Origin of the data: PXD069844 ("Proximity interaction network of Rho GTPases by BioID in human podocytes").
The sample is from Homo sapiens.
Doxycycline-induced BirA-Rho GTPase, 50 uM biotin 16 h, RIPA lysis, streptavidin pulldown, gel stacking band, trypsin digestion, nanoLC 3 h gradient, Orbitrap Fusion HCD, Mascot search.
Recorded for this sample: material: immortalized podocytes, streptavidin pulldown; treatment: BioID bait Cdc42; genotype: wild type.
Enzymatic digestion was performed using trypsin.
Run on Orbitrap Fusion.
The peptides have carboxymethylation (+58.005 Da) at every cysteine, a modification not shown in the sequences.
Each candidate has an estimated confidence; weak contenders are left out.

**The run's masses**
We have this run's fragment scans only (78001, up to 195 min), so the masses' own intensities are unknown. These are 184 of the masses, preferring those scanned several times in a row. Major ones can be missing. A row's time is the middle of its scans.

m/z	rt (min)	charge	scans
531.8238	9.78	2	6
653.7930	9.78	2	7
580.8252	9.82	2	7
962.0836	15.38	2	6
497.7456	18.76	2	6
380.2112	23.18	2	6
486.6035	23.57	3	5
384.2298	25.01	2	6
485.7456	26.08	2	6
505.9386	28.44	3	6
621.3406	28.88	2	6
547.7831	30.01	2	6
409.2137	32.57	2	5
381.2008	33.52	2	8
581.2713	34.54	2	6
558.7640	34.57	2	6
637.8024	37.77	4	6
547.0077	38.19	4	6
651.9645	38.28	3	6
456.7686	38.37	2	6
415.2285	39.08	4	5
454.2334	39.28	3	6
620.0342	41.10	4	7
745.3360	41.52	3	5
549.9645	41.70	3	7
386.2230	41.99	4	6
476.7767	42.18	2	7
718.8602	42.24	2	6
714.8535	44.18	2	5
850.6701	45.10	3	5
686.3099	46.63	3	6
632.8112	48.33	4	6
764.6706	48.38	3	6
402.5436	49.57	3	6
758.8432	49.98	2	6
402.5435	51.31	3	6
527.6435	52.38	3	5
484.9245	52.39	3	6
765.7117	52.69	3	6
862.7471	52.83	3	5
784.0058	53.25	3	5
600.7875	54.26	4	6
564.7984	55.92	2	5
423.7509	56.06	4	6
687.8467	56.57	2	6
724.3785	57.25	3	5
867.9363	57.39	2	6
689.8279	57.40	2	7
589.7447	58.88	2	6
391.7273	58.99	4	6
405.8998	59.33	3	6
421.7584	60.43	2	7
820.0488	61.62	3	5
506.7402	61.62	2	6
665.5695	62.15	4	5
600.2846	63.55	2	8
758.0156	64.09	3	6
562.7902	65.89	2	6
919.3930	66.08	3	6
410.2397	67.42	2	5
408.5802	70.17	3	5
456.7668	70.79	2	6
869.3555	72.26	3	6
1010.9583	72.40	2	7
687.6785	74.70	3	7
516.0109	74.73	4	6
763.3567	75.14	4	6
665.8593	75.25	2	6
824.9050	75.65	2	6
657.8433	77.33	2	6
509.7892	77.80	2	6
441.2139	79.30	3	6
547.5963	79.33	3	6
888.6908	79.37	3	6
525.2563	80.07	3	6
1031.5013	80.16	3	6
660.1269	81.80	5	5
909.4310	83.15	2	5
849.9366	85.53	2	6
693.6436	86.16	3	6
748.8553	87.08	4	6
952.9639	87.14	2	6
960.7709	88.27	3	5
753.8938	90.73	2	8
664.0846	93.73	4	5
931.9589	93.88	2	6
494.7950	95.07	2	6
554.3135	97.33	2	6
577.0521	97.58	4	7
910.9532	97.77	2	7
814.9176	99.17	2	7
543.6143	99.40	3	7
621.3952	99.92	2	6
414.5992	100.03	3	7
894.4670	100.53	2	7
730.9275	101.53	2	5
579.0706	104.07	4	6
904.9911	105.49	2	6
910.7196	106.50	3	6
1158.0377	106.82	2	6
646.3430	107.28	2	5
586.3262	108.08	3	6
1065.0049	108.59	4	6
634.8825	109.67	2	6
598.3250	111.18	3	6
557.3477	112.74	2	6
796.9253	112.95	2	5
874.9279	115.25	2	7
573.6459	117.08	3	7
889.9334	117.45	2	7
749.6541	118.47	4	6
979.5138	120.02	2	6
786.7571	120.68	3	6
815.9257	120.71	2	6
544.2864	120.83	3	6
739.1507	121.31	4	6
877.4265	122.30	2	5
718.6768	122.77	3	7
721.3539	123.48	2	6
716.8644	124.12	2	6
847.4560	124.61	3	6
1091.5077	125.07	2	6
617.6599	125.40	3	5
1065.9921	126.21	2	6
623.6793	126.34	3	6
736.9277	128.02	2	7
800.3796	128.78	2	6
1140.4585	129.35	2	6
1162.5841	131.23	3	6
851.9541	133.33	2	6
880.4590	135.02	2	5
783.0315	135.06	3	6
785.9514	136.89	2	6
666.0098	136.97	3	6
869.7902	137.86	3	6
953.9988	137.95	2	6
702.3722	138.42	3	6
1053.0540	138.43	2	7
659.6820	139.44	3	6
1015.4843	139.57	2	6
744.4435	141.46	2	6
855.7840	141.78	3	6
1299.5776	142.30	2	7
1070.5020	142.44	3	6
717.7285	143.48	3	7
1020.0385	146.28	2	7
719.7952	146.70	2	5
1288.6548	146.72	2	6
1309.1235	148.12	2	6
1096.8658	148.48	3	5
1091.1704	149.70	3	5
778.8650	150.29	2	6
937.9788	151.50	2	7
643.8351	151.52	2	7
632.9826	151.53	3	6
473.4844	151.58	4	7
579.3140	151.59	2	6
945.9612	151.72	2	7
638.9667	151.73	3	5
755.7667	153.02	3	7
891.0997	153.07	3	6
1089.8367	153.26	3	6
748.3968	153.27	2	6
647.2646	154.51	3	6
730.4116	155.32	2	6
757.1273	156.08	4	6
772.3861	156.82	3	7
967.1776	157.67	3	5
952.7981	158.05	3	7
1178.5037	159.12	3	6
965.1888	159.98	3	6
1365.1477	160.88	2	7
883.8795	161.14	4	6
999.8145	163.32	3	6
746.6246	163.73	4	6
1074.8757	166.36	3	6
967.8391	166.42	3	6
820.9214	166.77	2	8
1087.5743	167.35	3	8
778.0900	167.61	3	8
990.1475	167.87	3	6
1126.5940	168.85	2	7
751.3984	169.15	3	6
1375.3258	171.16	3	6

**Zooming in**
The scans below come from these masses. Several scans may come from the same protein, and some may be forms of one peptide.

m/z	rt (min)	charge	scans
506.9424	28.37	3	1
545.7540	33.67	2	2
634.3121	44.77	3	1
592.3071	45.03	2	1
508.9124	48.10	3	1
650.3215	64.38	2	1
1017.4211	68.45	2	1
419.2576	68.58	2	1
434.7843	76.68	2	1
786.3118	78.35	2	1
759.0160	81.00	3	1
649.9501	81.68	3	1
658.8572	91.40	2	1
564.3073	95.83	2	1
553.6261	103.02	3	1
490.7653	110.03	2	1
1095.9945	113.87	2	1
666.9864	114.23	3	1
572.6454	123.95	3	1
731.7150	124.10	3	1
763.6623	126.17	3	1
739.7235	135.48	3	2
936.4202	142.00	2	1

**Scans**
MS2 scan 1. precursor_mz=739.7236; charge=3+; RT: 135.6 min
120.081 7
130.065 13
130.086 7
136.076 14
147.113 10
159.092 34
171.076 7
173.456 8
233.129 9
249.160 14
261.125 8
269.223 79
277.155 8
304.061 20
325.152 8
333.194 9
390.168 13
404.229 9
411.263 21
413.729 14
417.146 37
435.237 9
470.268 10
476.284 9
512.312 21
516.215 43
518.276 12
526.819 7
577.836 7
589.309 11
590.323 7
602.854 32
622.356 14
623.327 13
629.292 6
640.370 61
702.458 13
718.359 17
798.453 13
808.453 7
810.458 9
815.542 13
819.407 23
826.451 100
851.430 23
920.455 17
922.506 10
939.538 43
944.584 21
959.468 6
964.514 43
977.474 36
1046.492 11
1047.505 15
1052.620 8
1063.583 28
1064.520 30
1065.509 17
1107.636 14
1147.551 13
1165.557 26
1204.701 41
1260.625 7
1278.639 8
Annotated peaks: no assignments
Candidate: not identified

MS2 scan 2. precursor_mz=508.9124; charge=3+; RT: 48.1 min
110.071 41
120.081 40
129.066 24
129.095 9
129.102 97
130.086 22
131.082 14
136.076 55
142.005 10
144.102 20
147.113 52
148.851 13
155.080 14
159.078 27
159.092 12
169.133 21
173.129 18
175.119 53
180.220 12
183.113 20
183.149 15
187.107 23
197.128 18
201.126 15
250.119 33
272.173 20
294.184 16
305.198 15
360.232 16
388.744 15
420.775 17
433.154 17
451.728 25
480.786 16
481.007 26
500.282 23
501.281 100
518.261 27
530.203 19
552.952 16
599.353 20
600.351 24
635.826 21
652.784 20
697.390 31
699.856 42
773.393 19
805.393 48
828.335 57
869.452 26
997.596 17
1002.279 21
Annotated peaks: {"175.119": "y_1 +R", "272.173": "y_2 +P", "501.281": "y_5 +AAS", "600.351": "y_6 +V", "697.390": "y_7 +P", "433.154": "b_3 +CRD", "530.203": "b_4 +P", "828.335": "b_7 +PSN"}
Candidate: CRDPPSNPVAASPR
Estimated confidence: 99%
Source protein: Zinc finger protein 280C (ZNF280C, Q8ND82)

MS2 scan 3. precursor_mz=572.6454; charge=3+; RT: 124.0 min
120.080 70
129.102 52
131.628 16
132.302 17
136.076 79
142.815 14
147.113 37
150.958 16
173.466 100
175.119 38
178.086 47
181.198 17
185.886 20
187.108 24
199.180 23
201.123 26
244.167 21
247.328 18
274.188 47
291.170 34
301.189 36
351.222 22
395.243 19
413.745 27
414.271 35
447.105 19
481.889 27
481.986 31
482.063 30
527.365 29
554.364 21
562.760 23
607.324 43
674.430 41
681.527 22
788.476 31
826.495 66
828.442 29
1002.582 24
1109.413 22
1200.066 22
Annotated peaks: {"147.113": "y_1 +K", "244.167": "y_2 +P", "301.189": "y_3 +G", "414.271": "y_4 +I", "527.365": "y_5 +L", "674.430": "y_6 +F", "788.476": "y_7 +N", "129.102": "y_1-H2O", "120.080": "imm. F"}
Candidate: EDDKIVDLNFLIGPK
Estimated confidence: 99%
Source protein: General transcription and DNA repair factor IIH helicase/translocase subunit XPB (ERCC3, P19447)

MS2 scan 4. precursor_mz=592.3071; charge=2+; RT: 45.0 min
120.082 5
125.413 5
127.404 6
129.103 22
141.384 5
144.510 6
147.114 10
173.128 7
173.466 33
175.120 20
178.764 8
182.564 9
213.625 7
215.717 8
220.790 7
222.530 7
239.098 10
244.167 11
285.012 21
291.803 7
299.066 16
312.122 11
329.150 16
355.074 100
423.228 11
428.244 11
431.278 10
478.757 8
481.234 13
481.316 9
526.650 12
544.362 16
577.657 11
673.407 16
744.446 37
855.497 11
Annotated peaks: {"175.120": "y_1 +R", "431.278": "y_3 +QK", "544.362": "y_4 +L", "673.407": "y_5 +E", "744.446": "y_6 +A", "312.122": "b_3 +[-17.0265]-QEA", "428.244": "y_7-NH3++", "329.150": "int EAQ"}
Candidate: [-17.0265]-QEAQAELQKR
Estimated confidence: 99%
Source protein: Protein diaphanous homolog 2 (DIAPH2, O60879)

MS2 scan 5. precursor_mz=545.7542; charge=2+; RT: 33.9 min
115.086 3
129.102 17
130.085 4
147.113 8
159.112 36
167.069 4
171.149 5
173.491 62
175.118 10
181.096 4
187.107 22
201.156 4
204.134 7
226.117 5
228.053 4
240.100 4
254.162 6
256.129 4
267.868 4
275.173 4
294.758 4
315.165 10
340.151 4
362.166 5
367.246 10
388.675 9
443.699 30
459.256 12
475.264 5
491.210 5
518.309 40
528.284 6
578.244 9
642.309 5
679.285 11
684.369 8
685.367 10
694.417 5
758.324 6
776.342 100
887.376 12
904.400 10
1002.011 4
Annotated peaks: {"147.113": "y_1 +K", "204.134": "y_2 +G", "776.342": "y_7", "388.675": "y_7++", "315.165": "b_3 +QVS", "887.376": "b_8", "129.102": "y_1-H2O", "130.085": "y_1-NH3", "187.107": "y_2-NH3", "758.324": "y_7-H2O"}
Candidate: QVSEAEENGK
Estimated confidence: 90%
Source protein: Nuclear pore complex-interacting protein family member A1 (NPIPA1, Q9UND3) (or a close relative)

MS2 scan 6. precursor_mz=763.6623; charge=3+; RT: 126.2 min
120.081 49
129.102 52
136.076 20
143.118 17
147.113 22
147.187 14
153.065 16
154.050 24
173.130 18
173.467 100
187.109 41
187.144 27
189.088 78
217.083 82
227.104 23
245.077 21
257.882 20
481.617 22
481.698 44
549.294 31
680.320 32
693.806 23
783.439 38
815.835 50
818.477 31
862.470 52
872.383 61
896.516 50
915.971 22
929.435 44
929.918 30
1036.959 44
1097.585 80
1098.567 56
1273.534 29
Annotated peaks: {"147.113": "y_1 +K", "693.806": "y_11++", "815.835": "y_13++ +DE", "872.383": "y_14++ +I", "1036.959": "y_17++ +SEL", "217.083": "b_2 +SE", "129.102": "y_1-H2O", "189.088": "a_2", "120.081": "imm. F"}
Candidate: SESELIDELSEDFDRSECK
Estimated confidence: 90%
Source protein: Isoform 5 of Calpastatin (CAST, P20810-5) (or a close relative)

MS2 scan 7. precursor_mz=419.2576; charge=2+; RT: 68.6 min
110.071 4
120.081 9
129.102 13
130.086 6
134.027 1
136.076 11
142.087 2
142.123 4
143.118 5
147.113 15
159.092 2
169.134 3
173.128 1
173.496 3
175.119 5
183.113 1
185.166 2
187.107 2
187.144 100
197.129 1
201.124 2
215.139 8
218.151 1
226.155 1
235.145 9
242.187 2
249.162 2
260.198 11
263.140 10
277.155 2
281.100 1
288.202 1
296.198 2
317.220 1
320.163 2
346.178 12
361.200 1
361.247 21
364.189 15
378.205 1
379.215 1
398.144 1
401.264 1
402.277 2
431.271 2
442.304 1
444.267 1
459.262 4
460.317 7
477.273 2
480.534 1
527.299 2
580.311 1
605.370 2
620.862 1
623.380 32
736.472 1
Annotated peaks: {"147.113": "y_1 +K", "260.198": "y_2 +L", "361.247": "y_3 +T", "460.317": "y_4 +V", "623.380": "y_5 +Y", "736.472": "y_6 +I", "215.139": "b_2 +TI", "378.205": "b_3 +Y", "477.273": "b_4 +V", "129.102": "y_1-H2O", "130.086": "y_1-NH3", "242.187": "y_2-H2O", "442.304": "y_4-H2O", "605.370": "y_5-H2O", "197.129": "b_2-H2O", "459.262": "b_4-H2O", "187.144": "a_2", "173.128": "int VT-CO", "183.113": "int VT-H2O", "201.124": "int VT", "235.145": "int YV-CO", "249.162": "int IY-CO", "263.140": "int YV", "277.155": "int IY", "346.178": "int YVT-H2O", "364.189": "int YVT", "136.076": "imm. Y"}
Candidate: TIYVTLK
Estimated confidence: 99%
Source protein: Serine protease FAM111A (FAM111A, Q96PZ2)

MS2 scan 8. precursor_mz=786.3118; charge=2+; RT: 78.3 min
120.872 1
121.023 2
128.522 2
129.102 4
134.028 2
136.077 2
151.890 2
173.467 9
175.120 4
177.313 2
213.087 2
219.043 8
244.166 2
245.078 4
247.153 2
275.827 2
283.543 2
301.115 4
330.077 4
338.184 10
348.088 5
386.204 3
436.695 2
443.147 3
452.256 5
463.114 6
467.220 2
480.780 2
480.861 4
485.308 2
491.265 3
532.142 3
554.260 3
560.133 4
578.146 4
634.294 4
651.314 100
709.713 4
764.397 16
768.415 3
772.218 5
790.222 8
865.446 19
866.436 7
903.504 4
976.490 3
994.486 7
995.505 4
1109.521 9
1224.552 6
Annotated peaks: {"175.120": "y_1 +R", "338.184": "y_2 +Y", "467.220": "y_3 +E", "554.260": "y_4 +S", "651.314": "y_5 +P", "764.397": "y_6 +I", "865.446": "y_7 +T", "994.486": "y_8 +E", "1109.521": "y_9 +D", "1224.552": "y_10 +D", "219.043": "b_2 +CG", "348.088": "b_3 +E", "463.114": "b_4 +D", "578.146": "b_5 +D", "634.294": "y_5-NH3", "976.490": "y_8-H2O", "330.077": "b_3-H2O", "560.133": "b_5-H2O", "790.222": "b_7-H2O", "134.028": "a_1", "245.078": "int ED", "136.077": "imm. Y"}
Candidate: CGEDDETIPSEYR
Estimated confidence: 99%
Source protein: Isoform 5 of Calpastatin (CAST, P20810-5) (or a close relative)

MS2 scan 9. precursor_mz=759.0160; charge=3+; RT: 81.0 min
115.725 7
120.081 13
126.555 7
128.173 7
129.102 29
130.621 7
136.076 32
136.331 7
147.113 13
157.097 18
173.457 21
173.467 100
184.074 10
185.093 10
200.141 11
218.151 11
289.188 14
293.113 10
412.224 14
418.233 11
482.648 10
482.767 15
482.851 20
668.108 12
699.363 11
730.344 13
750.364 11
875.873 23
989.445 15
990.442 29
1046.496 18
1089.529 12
Annotated peaks: {"147.113": "y_1 +K", "218.151": "y_2 +A", "289.188": "y_3 +A", "418.233": "y_4 +E", "875.873": "y_14++", "989.445": "y_16++ +NI", "185.093": "b_2 +SP", "412.224": "b_4 +LN", "129.102": "y_1-H2O", "200.141": "y_2-H2O", "157.097": "a_2"}
Candidate: SPLNICEENKQNNWEEAAK
Estimated confidence: 90%
Source protein: Krev interaction trapped protein 1 (KRIT1, O00522)

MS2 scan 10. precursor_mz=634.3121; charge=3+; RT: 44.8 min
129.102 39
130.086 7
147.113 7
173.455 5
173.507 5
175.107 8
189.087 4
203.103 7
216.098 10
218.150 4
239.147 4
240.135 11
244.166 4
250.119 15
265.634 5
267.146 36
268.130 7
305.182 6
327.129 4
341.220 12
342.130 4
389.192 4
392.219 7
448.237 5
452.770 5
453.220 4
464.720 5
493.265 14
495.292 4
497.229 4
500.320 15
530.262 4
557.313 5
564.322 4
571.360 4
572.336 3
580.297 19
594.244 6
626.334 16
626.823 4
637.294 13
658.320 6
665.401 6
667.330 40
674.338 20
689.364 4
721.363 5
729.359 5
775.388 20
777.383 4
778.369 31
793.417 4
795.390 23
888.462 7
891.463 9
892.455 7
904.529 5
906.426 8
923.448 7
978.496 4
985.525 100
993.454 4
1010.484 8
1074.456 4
Annotated peaks: {"147.113": "y_1 +K", "218.150": "y_2 +A", "305.182": "y_3 +S", "392.219": "y_4 +S", "493.265": "y_5 +T", "580.297": "y_6 +S", "667.330": "y_7 +S", "795.390": "y_8 +Q", "923.448": "y_9 +Q", "1010.484": "y_10 +S", "203.103": "b_2 +TT", "721.363": "b_6", "778.369": "b_7 +G", "891.463": "b_8 +L", "978.496": "b_9 +S", "129.102": "y_1-H2O", "130.086": "y_1-NH3", "777.383": "y_8-H2O", "389.192": "y_8-H2O++", "906.426": "y_9-NH3", "453.220": "y_9-H2O++", "993.454": "y_10-NH3", "497.229": "y_10-NH3++", "175.107": "a_2"}
Candidate: TTNKFEGLSQQSSTSSAK
Estimated confidence: 99%
Source protein: Arf-GAP with SH3 domain, ANK repeat and PH domain-containing protein 1 (ASAP1, Q9ULH1)

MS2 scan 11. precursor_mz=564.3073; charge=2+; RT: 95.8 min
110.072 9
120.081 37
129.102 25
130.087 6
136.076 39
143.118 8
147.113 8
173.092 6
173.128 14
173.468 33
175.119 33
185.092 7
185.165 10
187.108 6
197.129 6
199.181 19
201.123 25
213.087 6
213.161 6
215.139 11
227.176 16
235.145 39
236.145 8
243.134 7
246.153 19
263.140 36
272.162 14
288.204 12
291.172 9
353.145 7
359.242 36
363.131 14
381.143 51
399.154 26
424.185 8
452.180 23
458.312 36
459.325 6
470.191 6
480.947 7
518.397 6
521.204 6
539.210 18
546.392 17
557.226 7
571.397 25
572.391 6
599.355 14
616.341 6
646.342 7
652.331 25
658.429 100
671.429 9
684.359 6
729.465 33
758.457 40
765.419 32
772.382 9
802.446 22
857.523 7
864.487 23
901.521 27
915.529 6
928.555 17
Annotated peaks: {"175.119": "y_1 +R", "359.242": "y_3 +IA", "458.312": "y_4 +V", "571.397": "y_5 +L", "658.429": "y_6 +S", "729.465": "y_7 +A", "399.154": "b_4", "470.191": "b_5 +A", "557.226": "b_6 +S", "381.143": "b_4-H2O", "452.180": "b_5-H2O", "539.210": "b_6-H2O"}
Candidate: [-17.0265]-QGETASLVIAR
Estimated confidence: 99%
Source protein: Partitioning defective 3 homolog B (PARD3B, Q8TEW8)
Apparently also in the isolation window: SLAVSGLGVIGR, 2+, precursor 564.84. Ions: b_2 201.123, b_3 272.162, y_7 671.429, y_8 758.457, y_9 857.523

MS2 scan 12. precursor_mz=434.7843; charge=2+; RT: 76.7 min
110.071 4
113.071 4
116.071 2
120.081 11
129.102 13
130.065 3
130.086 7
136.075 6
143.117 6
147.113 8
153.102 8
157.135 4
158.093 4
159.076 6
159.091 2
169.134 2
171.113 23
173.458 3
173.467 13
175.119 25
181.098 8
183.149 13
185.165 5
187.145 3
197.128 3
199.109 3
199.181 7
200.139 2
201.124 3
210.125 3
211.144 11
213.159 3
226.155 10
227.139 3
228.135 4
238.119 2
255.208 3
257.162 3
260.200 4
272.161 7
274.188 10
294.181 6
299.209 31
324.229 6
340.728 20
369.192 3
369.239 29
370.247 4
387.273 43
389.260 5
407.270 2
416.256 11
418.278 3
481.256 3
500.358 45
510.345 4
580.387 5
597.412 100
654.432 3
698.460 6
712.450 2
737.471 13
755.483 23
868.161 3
Annotated peaks: {"175.119": "y_1 +R", "274.188": "y_2 +V", "387.273": "y_3 +L", "500.358": "y_4 +L", "597.412": "y_5 +P", "299.209": "y_5++", "698.460": "y_6 +T", "755.483": "y_7 +G", "171.113": "b_2 +LG", "272.161": "b_3 +T", "158.093": "y_1-NH3", "257.162": "y_2-NH3", "370.247": "y_3-NH3", "580.387": "y_5-NH3", "340.728": "y_6-H2O++", "737.471": "y_7-H2O", "369.239": "y_7-H2O++", "153.102": "b_2-H2O", "143.117": "a_2", "159.076": "int GT", "181.098": "int TP-H2O", "183.149": "int PL-CO", "185.165": "int LV-CO", "199.109": "int TP", "211.144": "int PL", "213.159": "int LV", "324.229": "int PLL"}
Candidate: LGTPLLVR
Estimated confidence: 99%
Source protein: Partitioning defective 3 homolog B (PARD3B, Q8TEW8)

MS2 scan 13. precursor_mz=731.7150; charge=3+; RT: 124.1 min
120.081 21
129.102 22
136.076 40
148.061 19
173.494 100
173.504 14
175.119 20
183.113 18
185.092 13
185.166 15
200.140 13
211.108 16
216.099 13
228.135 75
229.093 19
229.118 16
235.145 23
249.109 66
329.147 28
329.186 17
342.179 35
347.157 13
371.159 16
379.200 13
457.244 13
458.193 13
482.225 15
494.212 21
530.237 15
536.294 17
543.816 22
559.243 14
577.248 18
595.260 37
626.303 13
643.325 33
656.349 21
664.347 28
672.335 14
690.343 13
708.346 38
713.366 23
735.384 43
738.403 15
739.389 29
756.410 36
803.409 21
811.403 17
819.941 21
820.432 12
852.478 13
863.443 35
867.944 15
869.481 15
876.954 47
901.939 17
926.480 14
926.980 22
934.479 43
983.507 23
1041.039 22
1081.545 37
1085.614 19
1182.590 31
Annotated peaks: {"175.119": "y_1 +R", "664.347": "y_5", "735.384": "y_6 +A", "863.443": "y_7 +Q", "934.479": "y_8 +A", "1081.545": "y_9 +F", "1182.590": "y_10 +T", "713.366": "y_12++ +DK", "876.954": "y_15++ +DLV", "926.480": "y_16++ +V", "983.507": "y_17++ +N", "228.135": "b_2 +IN", "342.179": "b_3 +N", "867.944": "y_15-H2O++", "211.108": "b_2-NH3", "756.410": "b_14-H2O++", "820.432": "b_15-H2O++", "200.140": "a_2", "329.147": "int NVD", "120.081": "imm. F", "926.980": "y_16++ isotope"}
Candidate: INNVDLVDKTFAQAQDVFR
Estimated confidence: 99%
Source protein: Partitioning defective 3 homolog B (PARD3B, Q8TEW8)

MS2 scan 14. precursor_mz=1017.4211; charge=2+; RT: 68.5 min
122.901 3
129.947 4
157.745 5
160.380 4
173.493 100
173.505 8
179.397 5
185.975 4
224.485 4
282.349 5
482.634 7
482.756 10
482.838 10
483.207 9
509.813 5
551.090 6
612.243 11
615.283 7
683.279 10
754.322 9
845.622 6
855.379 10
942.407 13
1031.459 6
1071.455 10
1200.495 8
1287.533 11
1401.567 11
Annotated peaks: {"483.207": "y_3 +FCR", "612.243": "y_4 +E", "683.279": "y_5 +A", "754.322": "y_6 +A", "855.379": "y_7 +T", "942.407": "y_8 +S", "1071.455": "y_9 +E", "1200.495": "y_10 +E", "1287.533": "y_11 +S", "1401.567": "y_12 +N", "615.283": "b_8-H2O"}
Candidate: ATGTSSGANSEESTAAEFCR
Estimated confidence: 99%
Source protein: Stromal interaction molecule 1 (STIM1, Q13586)

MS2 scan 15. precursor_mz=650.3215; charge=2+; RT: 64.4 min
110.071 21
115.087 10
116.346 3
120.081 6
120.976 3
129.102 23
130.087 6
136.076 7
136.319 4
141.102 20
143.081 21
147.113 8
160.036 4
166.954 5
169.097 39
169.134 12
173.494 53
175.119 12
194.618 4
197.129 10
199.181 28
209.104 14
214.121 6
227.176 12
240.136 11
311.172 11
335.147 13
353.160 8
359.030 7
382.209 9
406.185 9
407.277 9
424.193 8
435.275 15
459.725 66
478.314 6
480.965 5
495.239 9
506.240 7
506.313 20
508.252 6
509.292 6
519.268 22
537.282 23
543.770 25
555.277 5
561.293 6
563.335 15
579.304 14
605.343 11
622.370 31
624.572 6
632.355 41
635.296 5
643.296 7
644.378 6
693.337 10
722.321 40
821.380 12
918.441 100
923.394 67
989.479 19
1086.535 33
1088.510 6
Annotated peaks: {"175.119": "y_1 +R", "506.240": "y_4 +AVC", "722.321": "y_6 +SE", "821.380": "y_7 +V", "918.441": "y_8 +P", "459.725": "y_8++", "989.479": "y_9 +A", "495.239": "y_9++", "1086.535": "y_10 +P", "543.770": "y_10++", "143.081": "b_2 +AA", "214.121": "b_3 +A", "311.172": "b_4 +P", "382.209": "b_5 +A", "115.087": "a_2", "240.136": "int AAP"}
Candidate: AAAPAPVSEAVCR
Estimated confidence: 99%
Source protein: Isoform 5 of Calpastatin (CAST, P20810-5) (or a close relative)

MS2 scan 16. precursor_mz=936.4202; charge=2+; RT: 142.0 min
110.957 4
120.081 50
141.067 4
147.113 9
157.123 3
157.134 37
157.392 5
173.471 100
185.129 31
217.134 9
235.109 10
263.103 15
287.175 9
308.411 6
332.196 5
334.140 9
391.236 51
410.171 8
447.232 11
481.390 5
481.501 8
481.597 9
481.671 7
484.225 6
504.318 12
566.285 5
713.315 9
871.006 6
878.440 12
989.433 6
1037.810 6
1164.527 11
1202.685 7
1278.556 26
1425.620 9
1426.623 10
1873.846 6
Annotated peaks: {"147.113": "y_1 +K", "391.236": "y_3 +PF", "504.318": "y_4 +L", "1278.556": "y_11", "1425.620": "y_12 +F", "713.315": "y_12++", "185.129": "b_2 +AL", "332.196": "b_3 +F", "447.232": "b_4 +D", "157.134": "a_2", "235.109": "int FD-CO", "263.103": "int FD", "410.171": "int FDF", "120.081": "imm. F", "1426.623": "y_12 isotope"}
Candidate: ALFDFN[+0.9840]GNDEEDLPFK
Estimated confidence: 45%
Other candidates: ALFDFNGN[+0.9840]DEEDLPFK (prob. 40%)
Same sequence; the site is what is uncertain.
Source protein: Adapter molecule crk (CRK, P46108)

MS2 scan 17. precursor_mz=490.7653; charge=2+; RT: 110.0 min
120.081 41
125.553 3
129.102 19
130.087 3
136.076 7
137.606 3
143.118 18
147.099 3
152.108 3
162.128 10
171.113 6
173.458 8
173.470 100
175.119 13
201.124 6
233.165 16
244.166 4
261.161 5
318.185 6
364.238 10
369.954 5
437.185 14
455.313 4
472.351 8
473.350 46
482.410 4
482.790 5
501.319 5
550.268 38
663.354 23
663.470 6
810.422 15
Annotated peaks: {"175.119": "y_1 +R", "437.185": "y_3 +TC", "550.268": "y_4 +L", "663.354": "y_5 +I", "810.422": "y_6 +F", "171.113": "b_2 +GL", "318.185": "b_3 +F", "143.118": "a_2", "120.081": "imm. F"}
Candidate: GLFILTCR
Estimated confidence: 99%
Source protein: Serine protease FAM111A (FAM111A, Q96PZ2)

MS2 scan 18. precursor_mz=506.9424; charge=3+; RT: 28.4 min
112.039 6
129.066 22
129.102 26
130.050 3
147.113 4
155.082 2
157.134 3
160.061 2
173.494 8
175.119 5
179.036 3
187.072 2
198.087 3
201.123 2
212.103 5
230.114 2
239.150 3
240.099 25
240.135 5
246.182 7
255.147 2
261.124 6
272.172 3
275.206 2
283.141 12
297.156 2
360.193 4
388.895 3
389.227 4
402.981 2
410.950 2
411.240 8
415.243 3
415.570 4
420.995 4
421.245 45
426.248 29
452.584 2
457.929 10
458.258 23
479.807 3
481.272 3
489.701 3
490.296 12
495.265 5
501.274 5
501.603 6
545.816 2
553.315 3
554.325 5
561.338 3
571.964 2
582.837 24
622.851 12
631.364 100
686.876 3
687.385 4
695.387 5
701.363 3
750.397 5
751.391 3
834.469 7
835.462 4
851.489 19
Annotated peaks: {"175.119": "y_1 +R", "272.172": "y_2 +P", "851.489": "y_8", "426.248": "y_8++", "490.296": "y_9++ +K", "554.325": "y_10++ +Q", "582.837": "y_11++ +G", "388.895": "y_11+++", "631.364": "y_12++ +P", "421.245": "y_12+++", "695.387": "y_13++ +Q", "130.050": "b_1 +[+42.0106]-S", "255.147": "y_2-NH3", "834.469": "y_8-NH3", "545.816": "y_10-NH3++", "622.851": "y_12-NH3++", "686.876": "y_13-NH3++", "240.099": "b_2-H2O", "230.114": "a_2", "501.274": "parent-NH3+++", "155.082": "int PG", "240.135": "int PAA", "283.141": "int QPG", "411.240": "int PGQK", "389.227": "y_11+++ isotope", "501.603": "parent-NH3+++ isotope"}
Candidate: [+42.0106]-SQPGQKPAASPRPR
Estimated confidence: 99%
Source protein: Isoform 5 of Calpastatin (CAST, P20810-5)

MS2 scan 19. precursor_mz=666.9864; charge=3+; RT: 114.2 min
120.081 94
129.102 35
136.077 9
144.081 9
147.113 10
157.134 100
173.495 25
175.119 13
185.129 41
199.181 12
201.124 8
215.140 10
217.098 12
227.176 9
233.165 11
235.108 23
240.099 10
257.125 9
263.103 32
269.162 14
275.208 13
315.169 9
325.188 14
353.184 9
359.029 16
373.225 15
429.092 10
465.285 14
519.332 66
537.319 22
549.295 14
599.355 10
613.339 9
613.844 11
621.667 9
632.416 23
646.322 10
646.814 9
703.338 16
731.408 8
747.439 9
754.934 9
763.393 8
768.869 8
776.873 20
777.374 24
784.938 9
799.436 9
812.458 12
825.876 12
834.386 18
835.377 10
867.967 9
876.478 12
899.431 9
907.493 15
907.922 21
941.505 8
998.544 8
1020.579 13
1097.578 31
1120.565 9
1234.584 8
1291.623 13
Annotated peaks: {"147.113": "y_1 +K", "275.208": "y_2 +K", "519.332": "y_4 +PF", "632.416": "y_5 +L", "747.439": "y_6 +D", "876.478": "y_7 +E", "1120.565": "y_9 +DE", "1234.584": "y_10 +N", "1291.623": "y_11 +G", "646.322": "y_11++", "703.338": "y_12++ +N", "776.873": "y_13++ +F", "834.386": "y_14++ +D", "907.922": "y_15++ +F", "185.129": "b_2 +AL", "129.102": "y_1-H2O", "825.876": "y_14-NH3++", "157.134": "a_2", "235.108": "int FD-CO", "263.103": "int FD", "373.225": "int PFK", "120.081": "imm. F", "777.374": "y_13++ isotope"}
Candidate: ALFDFNGNDEEDLPFKK
Estimated confidence: 99%
Source protein: Adapter molecule crk (CRK, P46108)

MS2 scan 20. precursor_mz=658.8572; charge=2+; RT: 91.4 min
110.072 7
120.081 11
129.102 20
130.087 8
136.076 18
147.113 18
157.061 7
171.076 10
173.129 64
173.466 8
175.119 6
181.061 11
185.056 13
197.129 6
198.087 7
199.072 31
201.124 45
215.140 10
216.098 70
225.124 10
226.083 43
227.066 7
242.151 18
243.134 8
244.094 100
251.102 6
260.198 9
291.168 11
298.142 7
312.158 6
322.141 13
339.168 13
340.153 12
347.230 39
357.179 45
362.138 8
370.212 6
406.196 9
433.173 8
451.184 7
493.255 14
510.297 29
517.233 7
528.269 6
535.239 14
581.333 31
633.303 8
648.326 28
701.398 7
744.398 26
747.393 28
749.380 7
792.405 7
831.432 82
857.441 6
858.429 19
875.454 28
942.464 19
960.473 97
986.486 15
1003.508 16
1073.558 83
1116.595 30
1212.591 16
Annotated peaks: {"147.113": "y_1 +K", "291.168": "y_3 +GS", "406.196": "y_4 +D", "535.239": "y_5 +E", "648.326": "y_6 +I", "747.393": "y_7 +V", "875.454": "y_8 +Q", "1003.508": "y_9 +Q", "1116.595": "y_10 +L", "201.124": "b_2 +TV", "129.102": "y_1-H2O", "130.087": "y_1-NH3", "517.233": "y_5-H2O", "857.441": "y_8-H2O", "858.429": "y_8-NH3", "986.486": "y_9-NH3", "493.255": "y_9-H2O++", "173.129": "a_2", "370.212": "int LQQ"}
Candidate: TVLQQVIEDGSK
Estimated confidence: 99%
Source protein: Probable arginine--tRNA ligase, mitochondrial (RARS2, Q5T160)

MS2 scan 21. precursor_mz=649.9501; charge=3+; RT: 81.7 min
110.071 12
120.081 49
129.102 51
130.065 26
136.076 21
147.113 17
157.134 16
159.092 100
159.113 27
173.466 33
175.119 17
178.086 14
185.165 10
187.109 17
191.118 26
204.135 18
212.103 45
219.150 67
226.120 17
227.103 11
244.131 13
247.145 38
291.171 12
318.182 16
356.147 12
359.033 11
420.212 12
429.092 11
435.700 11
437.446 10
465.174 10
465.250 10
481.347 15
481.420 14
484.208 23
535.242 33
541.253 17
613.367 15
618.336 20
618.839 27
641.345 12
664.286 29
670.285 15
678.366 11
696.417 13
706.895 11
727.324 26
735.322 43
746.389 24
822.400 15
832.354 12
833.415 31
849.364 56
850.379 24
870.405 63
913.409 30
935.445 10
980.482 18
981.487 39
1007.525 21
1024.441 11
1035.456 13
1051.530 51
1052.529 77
Annotated peaks: {"147.113": "y_1 +K", "204.135": "y_2 +G", "420.212": "y_4 +SE", "535.242": "y_5 +D", "664.286": "y_6 +E", "735.322": "y_7 +A", "849.364": "y_8 +N", "1035.456": "y_9 +W", "244.131": "b_2 +DK", "727.324": "b_6", "913.409": "b_7 +W", "129.102": "y_1-H2O", "187.109": "y_2-NH3", "226.120": "b_2-H2O", "227.103": "b_2-NH3", "541.253": "b_8-H2O++", "356.147": "int PEE", "484.208": "int PEEQ", "670.285": "int PEEQW", "159.092": "imm. W"}
Candidate: DKPEEQWWNAEDSEGK
Estimated confidence: 99%
Source protein: Adapter molecule crk (CRK, P46108)
Apparently also in the isolation window: FVAFSGEGQSLR, 2+, precursor 649.33. Ions: y_1 175.119, b_2 247.145, b_3 318.182, b_4 465.250, y_7 746.389, y_8 833.415, y_9 980.482, y_10 1051.530

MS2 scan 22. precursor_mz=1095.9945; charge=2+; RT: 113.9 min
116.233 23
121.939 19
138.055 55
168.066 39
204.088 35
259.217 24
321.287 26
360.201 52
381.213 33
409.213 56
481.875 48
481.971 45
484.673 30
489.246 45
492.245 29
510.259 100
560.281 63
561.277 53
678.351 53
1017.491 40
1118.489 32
Annotated peaks: {"360.201": "y_3 +GQR", "489.246": "y_4 +E", "560.281": "y_5 +A", "1017.491": "y_9", "409.213": "b_4", "510.259": "b_5 +T", "492.245": "b_5-H2O", "678.351": "b_7-H2O", "381.213": "a_4"}
Candidate: [-17.0265]-QPTVTSVCSETSQELAEGQR
Estimated confidence: 90%
Source protein: PDZ and LIM domain protein 5 (PDLIM5, Q96HC4)

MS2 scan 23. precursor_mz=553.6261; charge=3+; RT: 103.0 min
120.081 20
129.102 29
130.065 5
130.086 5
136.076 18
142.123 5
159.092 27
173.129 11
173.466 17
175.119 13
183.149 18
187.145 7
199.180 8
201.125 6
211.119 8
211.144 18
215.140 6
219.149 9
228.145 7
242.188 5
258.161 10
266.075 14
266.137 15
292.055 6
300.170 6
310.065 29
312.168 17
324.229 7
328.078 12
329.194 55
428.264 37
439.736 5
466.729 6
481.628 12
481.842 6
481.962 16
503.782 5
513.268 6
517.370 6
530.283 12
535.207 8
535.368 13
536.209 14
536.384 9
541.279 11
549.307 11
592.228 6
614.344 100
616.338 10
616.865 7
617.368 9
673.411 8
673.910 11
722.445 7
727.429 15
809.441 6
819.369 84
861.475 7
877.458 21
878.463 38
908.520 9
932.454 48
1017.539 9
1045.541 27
Annotated peaks: {"175.119": "y_1 +R", "329.194": "y_3 +PG", "428.264": "y_4 +V", "614.344": "y_5 +W", "727.429": "y_6 +L", "228.145": "b_2 +AR", "541.279": "b_5 +PSE", "819.369": "b_7 +YD", "932.454": "b_8 +L", "466.729": "b_8++", "1045.541": "b_9 +L", "312.168": "y_3-NH3", "211.119": "b_2-NH3", "1017.539": "a_9", "300.170": "int LW", "592.228": "int PSEYD", "136.076": "imm. Y", "159.092": "imm. W"}
Candidate: ARPSEYDLLWVPGR
Estimated confidence: 99%
Source protein: Partitioning defective 3 homolog B (PARD3B, Q8TEW8)

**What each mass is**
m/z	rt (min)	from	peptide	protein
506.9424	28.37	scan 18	[+42.0106]-SQPGQKPAASPRPR	CAST
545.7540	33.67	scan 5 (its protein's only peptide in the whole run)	QVSEAEENGK	NPIPA1 (or a close relative) (rests on one peptide)
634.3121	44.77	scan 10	TTNKFEGLSQQSSTSSAK	ASAP1
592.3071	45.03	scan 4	[-17.0265]-QEAQAELQKR	DIAPH2
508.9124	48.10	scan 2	CRDPPSNPVAASPR	ZNF280C
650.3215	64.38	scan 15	AAAPAPVSEAVCR	CAST (or a close relative)
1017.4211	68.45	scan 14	ATGTSSGANSEESTAAEFCR	STIM1
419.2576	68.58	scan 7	TIYVTLK	FAM111A
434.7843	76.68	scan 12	LGTPLLVR	PARD3B
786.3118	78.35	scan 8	CGEDDETIPSEYR	CAST (or a close relative)
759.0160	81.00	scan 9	SPLNICEENKQNNWEEAAK	KRIT1
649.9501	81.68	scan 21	DKPEEQWWNAEDSEGK	CRK
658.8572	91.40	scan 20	TVLQQVIEDGSK	RARS2
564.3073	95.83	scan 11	[-17.0265]-QGETASLVIAR	PARD3B
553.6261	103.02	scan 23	ARPSEYDLLWVPGR	PARD3B
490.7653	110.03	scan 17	GLFILTCR	FAM111A
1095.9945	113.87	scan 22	[-17.0265]-QPTVTSVCSETSQELAEGQR	PDLIM5
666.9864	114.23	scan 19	ALFDFNGNDEEDLPFKK	CRK
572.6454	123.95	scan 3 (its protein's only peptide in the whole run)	EDDKIVDLNFLIGPK	ERCC3 (rests on one peptide)
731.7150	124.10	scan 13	INNVDLVDKTFAQAQDVFR	PARD3B
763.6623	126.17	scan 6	SESELIDELSEDFDRSECK	CAST (or a close relative)
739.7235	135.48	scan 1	no label	-
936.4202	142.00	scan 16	ALFDFN[+0.9840]GNDEEDLPFK (site uncertain)	CRK

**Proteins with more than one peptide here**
- Scans 6, 8, 15 and 18: 4 peptides of Isoform 5 of Calpastatin (CAST, P20810-5). These scans cover residues 2-15, 376-388, 412-430 and 445-457 of its 756 residues. 3 of the peptides could also come from a close relative.
- Scans 7 and 17: 2 peptides of Serine protease FAM111A (FAM111A, Q96PZ2). These scans cover residues 77-83 and 377-384 of its 611 residues.
- Scans 11, 12, 13 and 23: 4 peptides of Partitioning defective 3 homolog B (PARD3B, Q8TEW8). These scans cover residues 131-138, 257-275, 458-468 and 1051-1064 of its 1205 residues.
- Scans 16, 19 and 21: 3 peptides of Adapter molecule crk (CRK, P46108). These scans cover residues 139-155 and 163-178 of its 304 residues.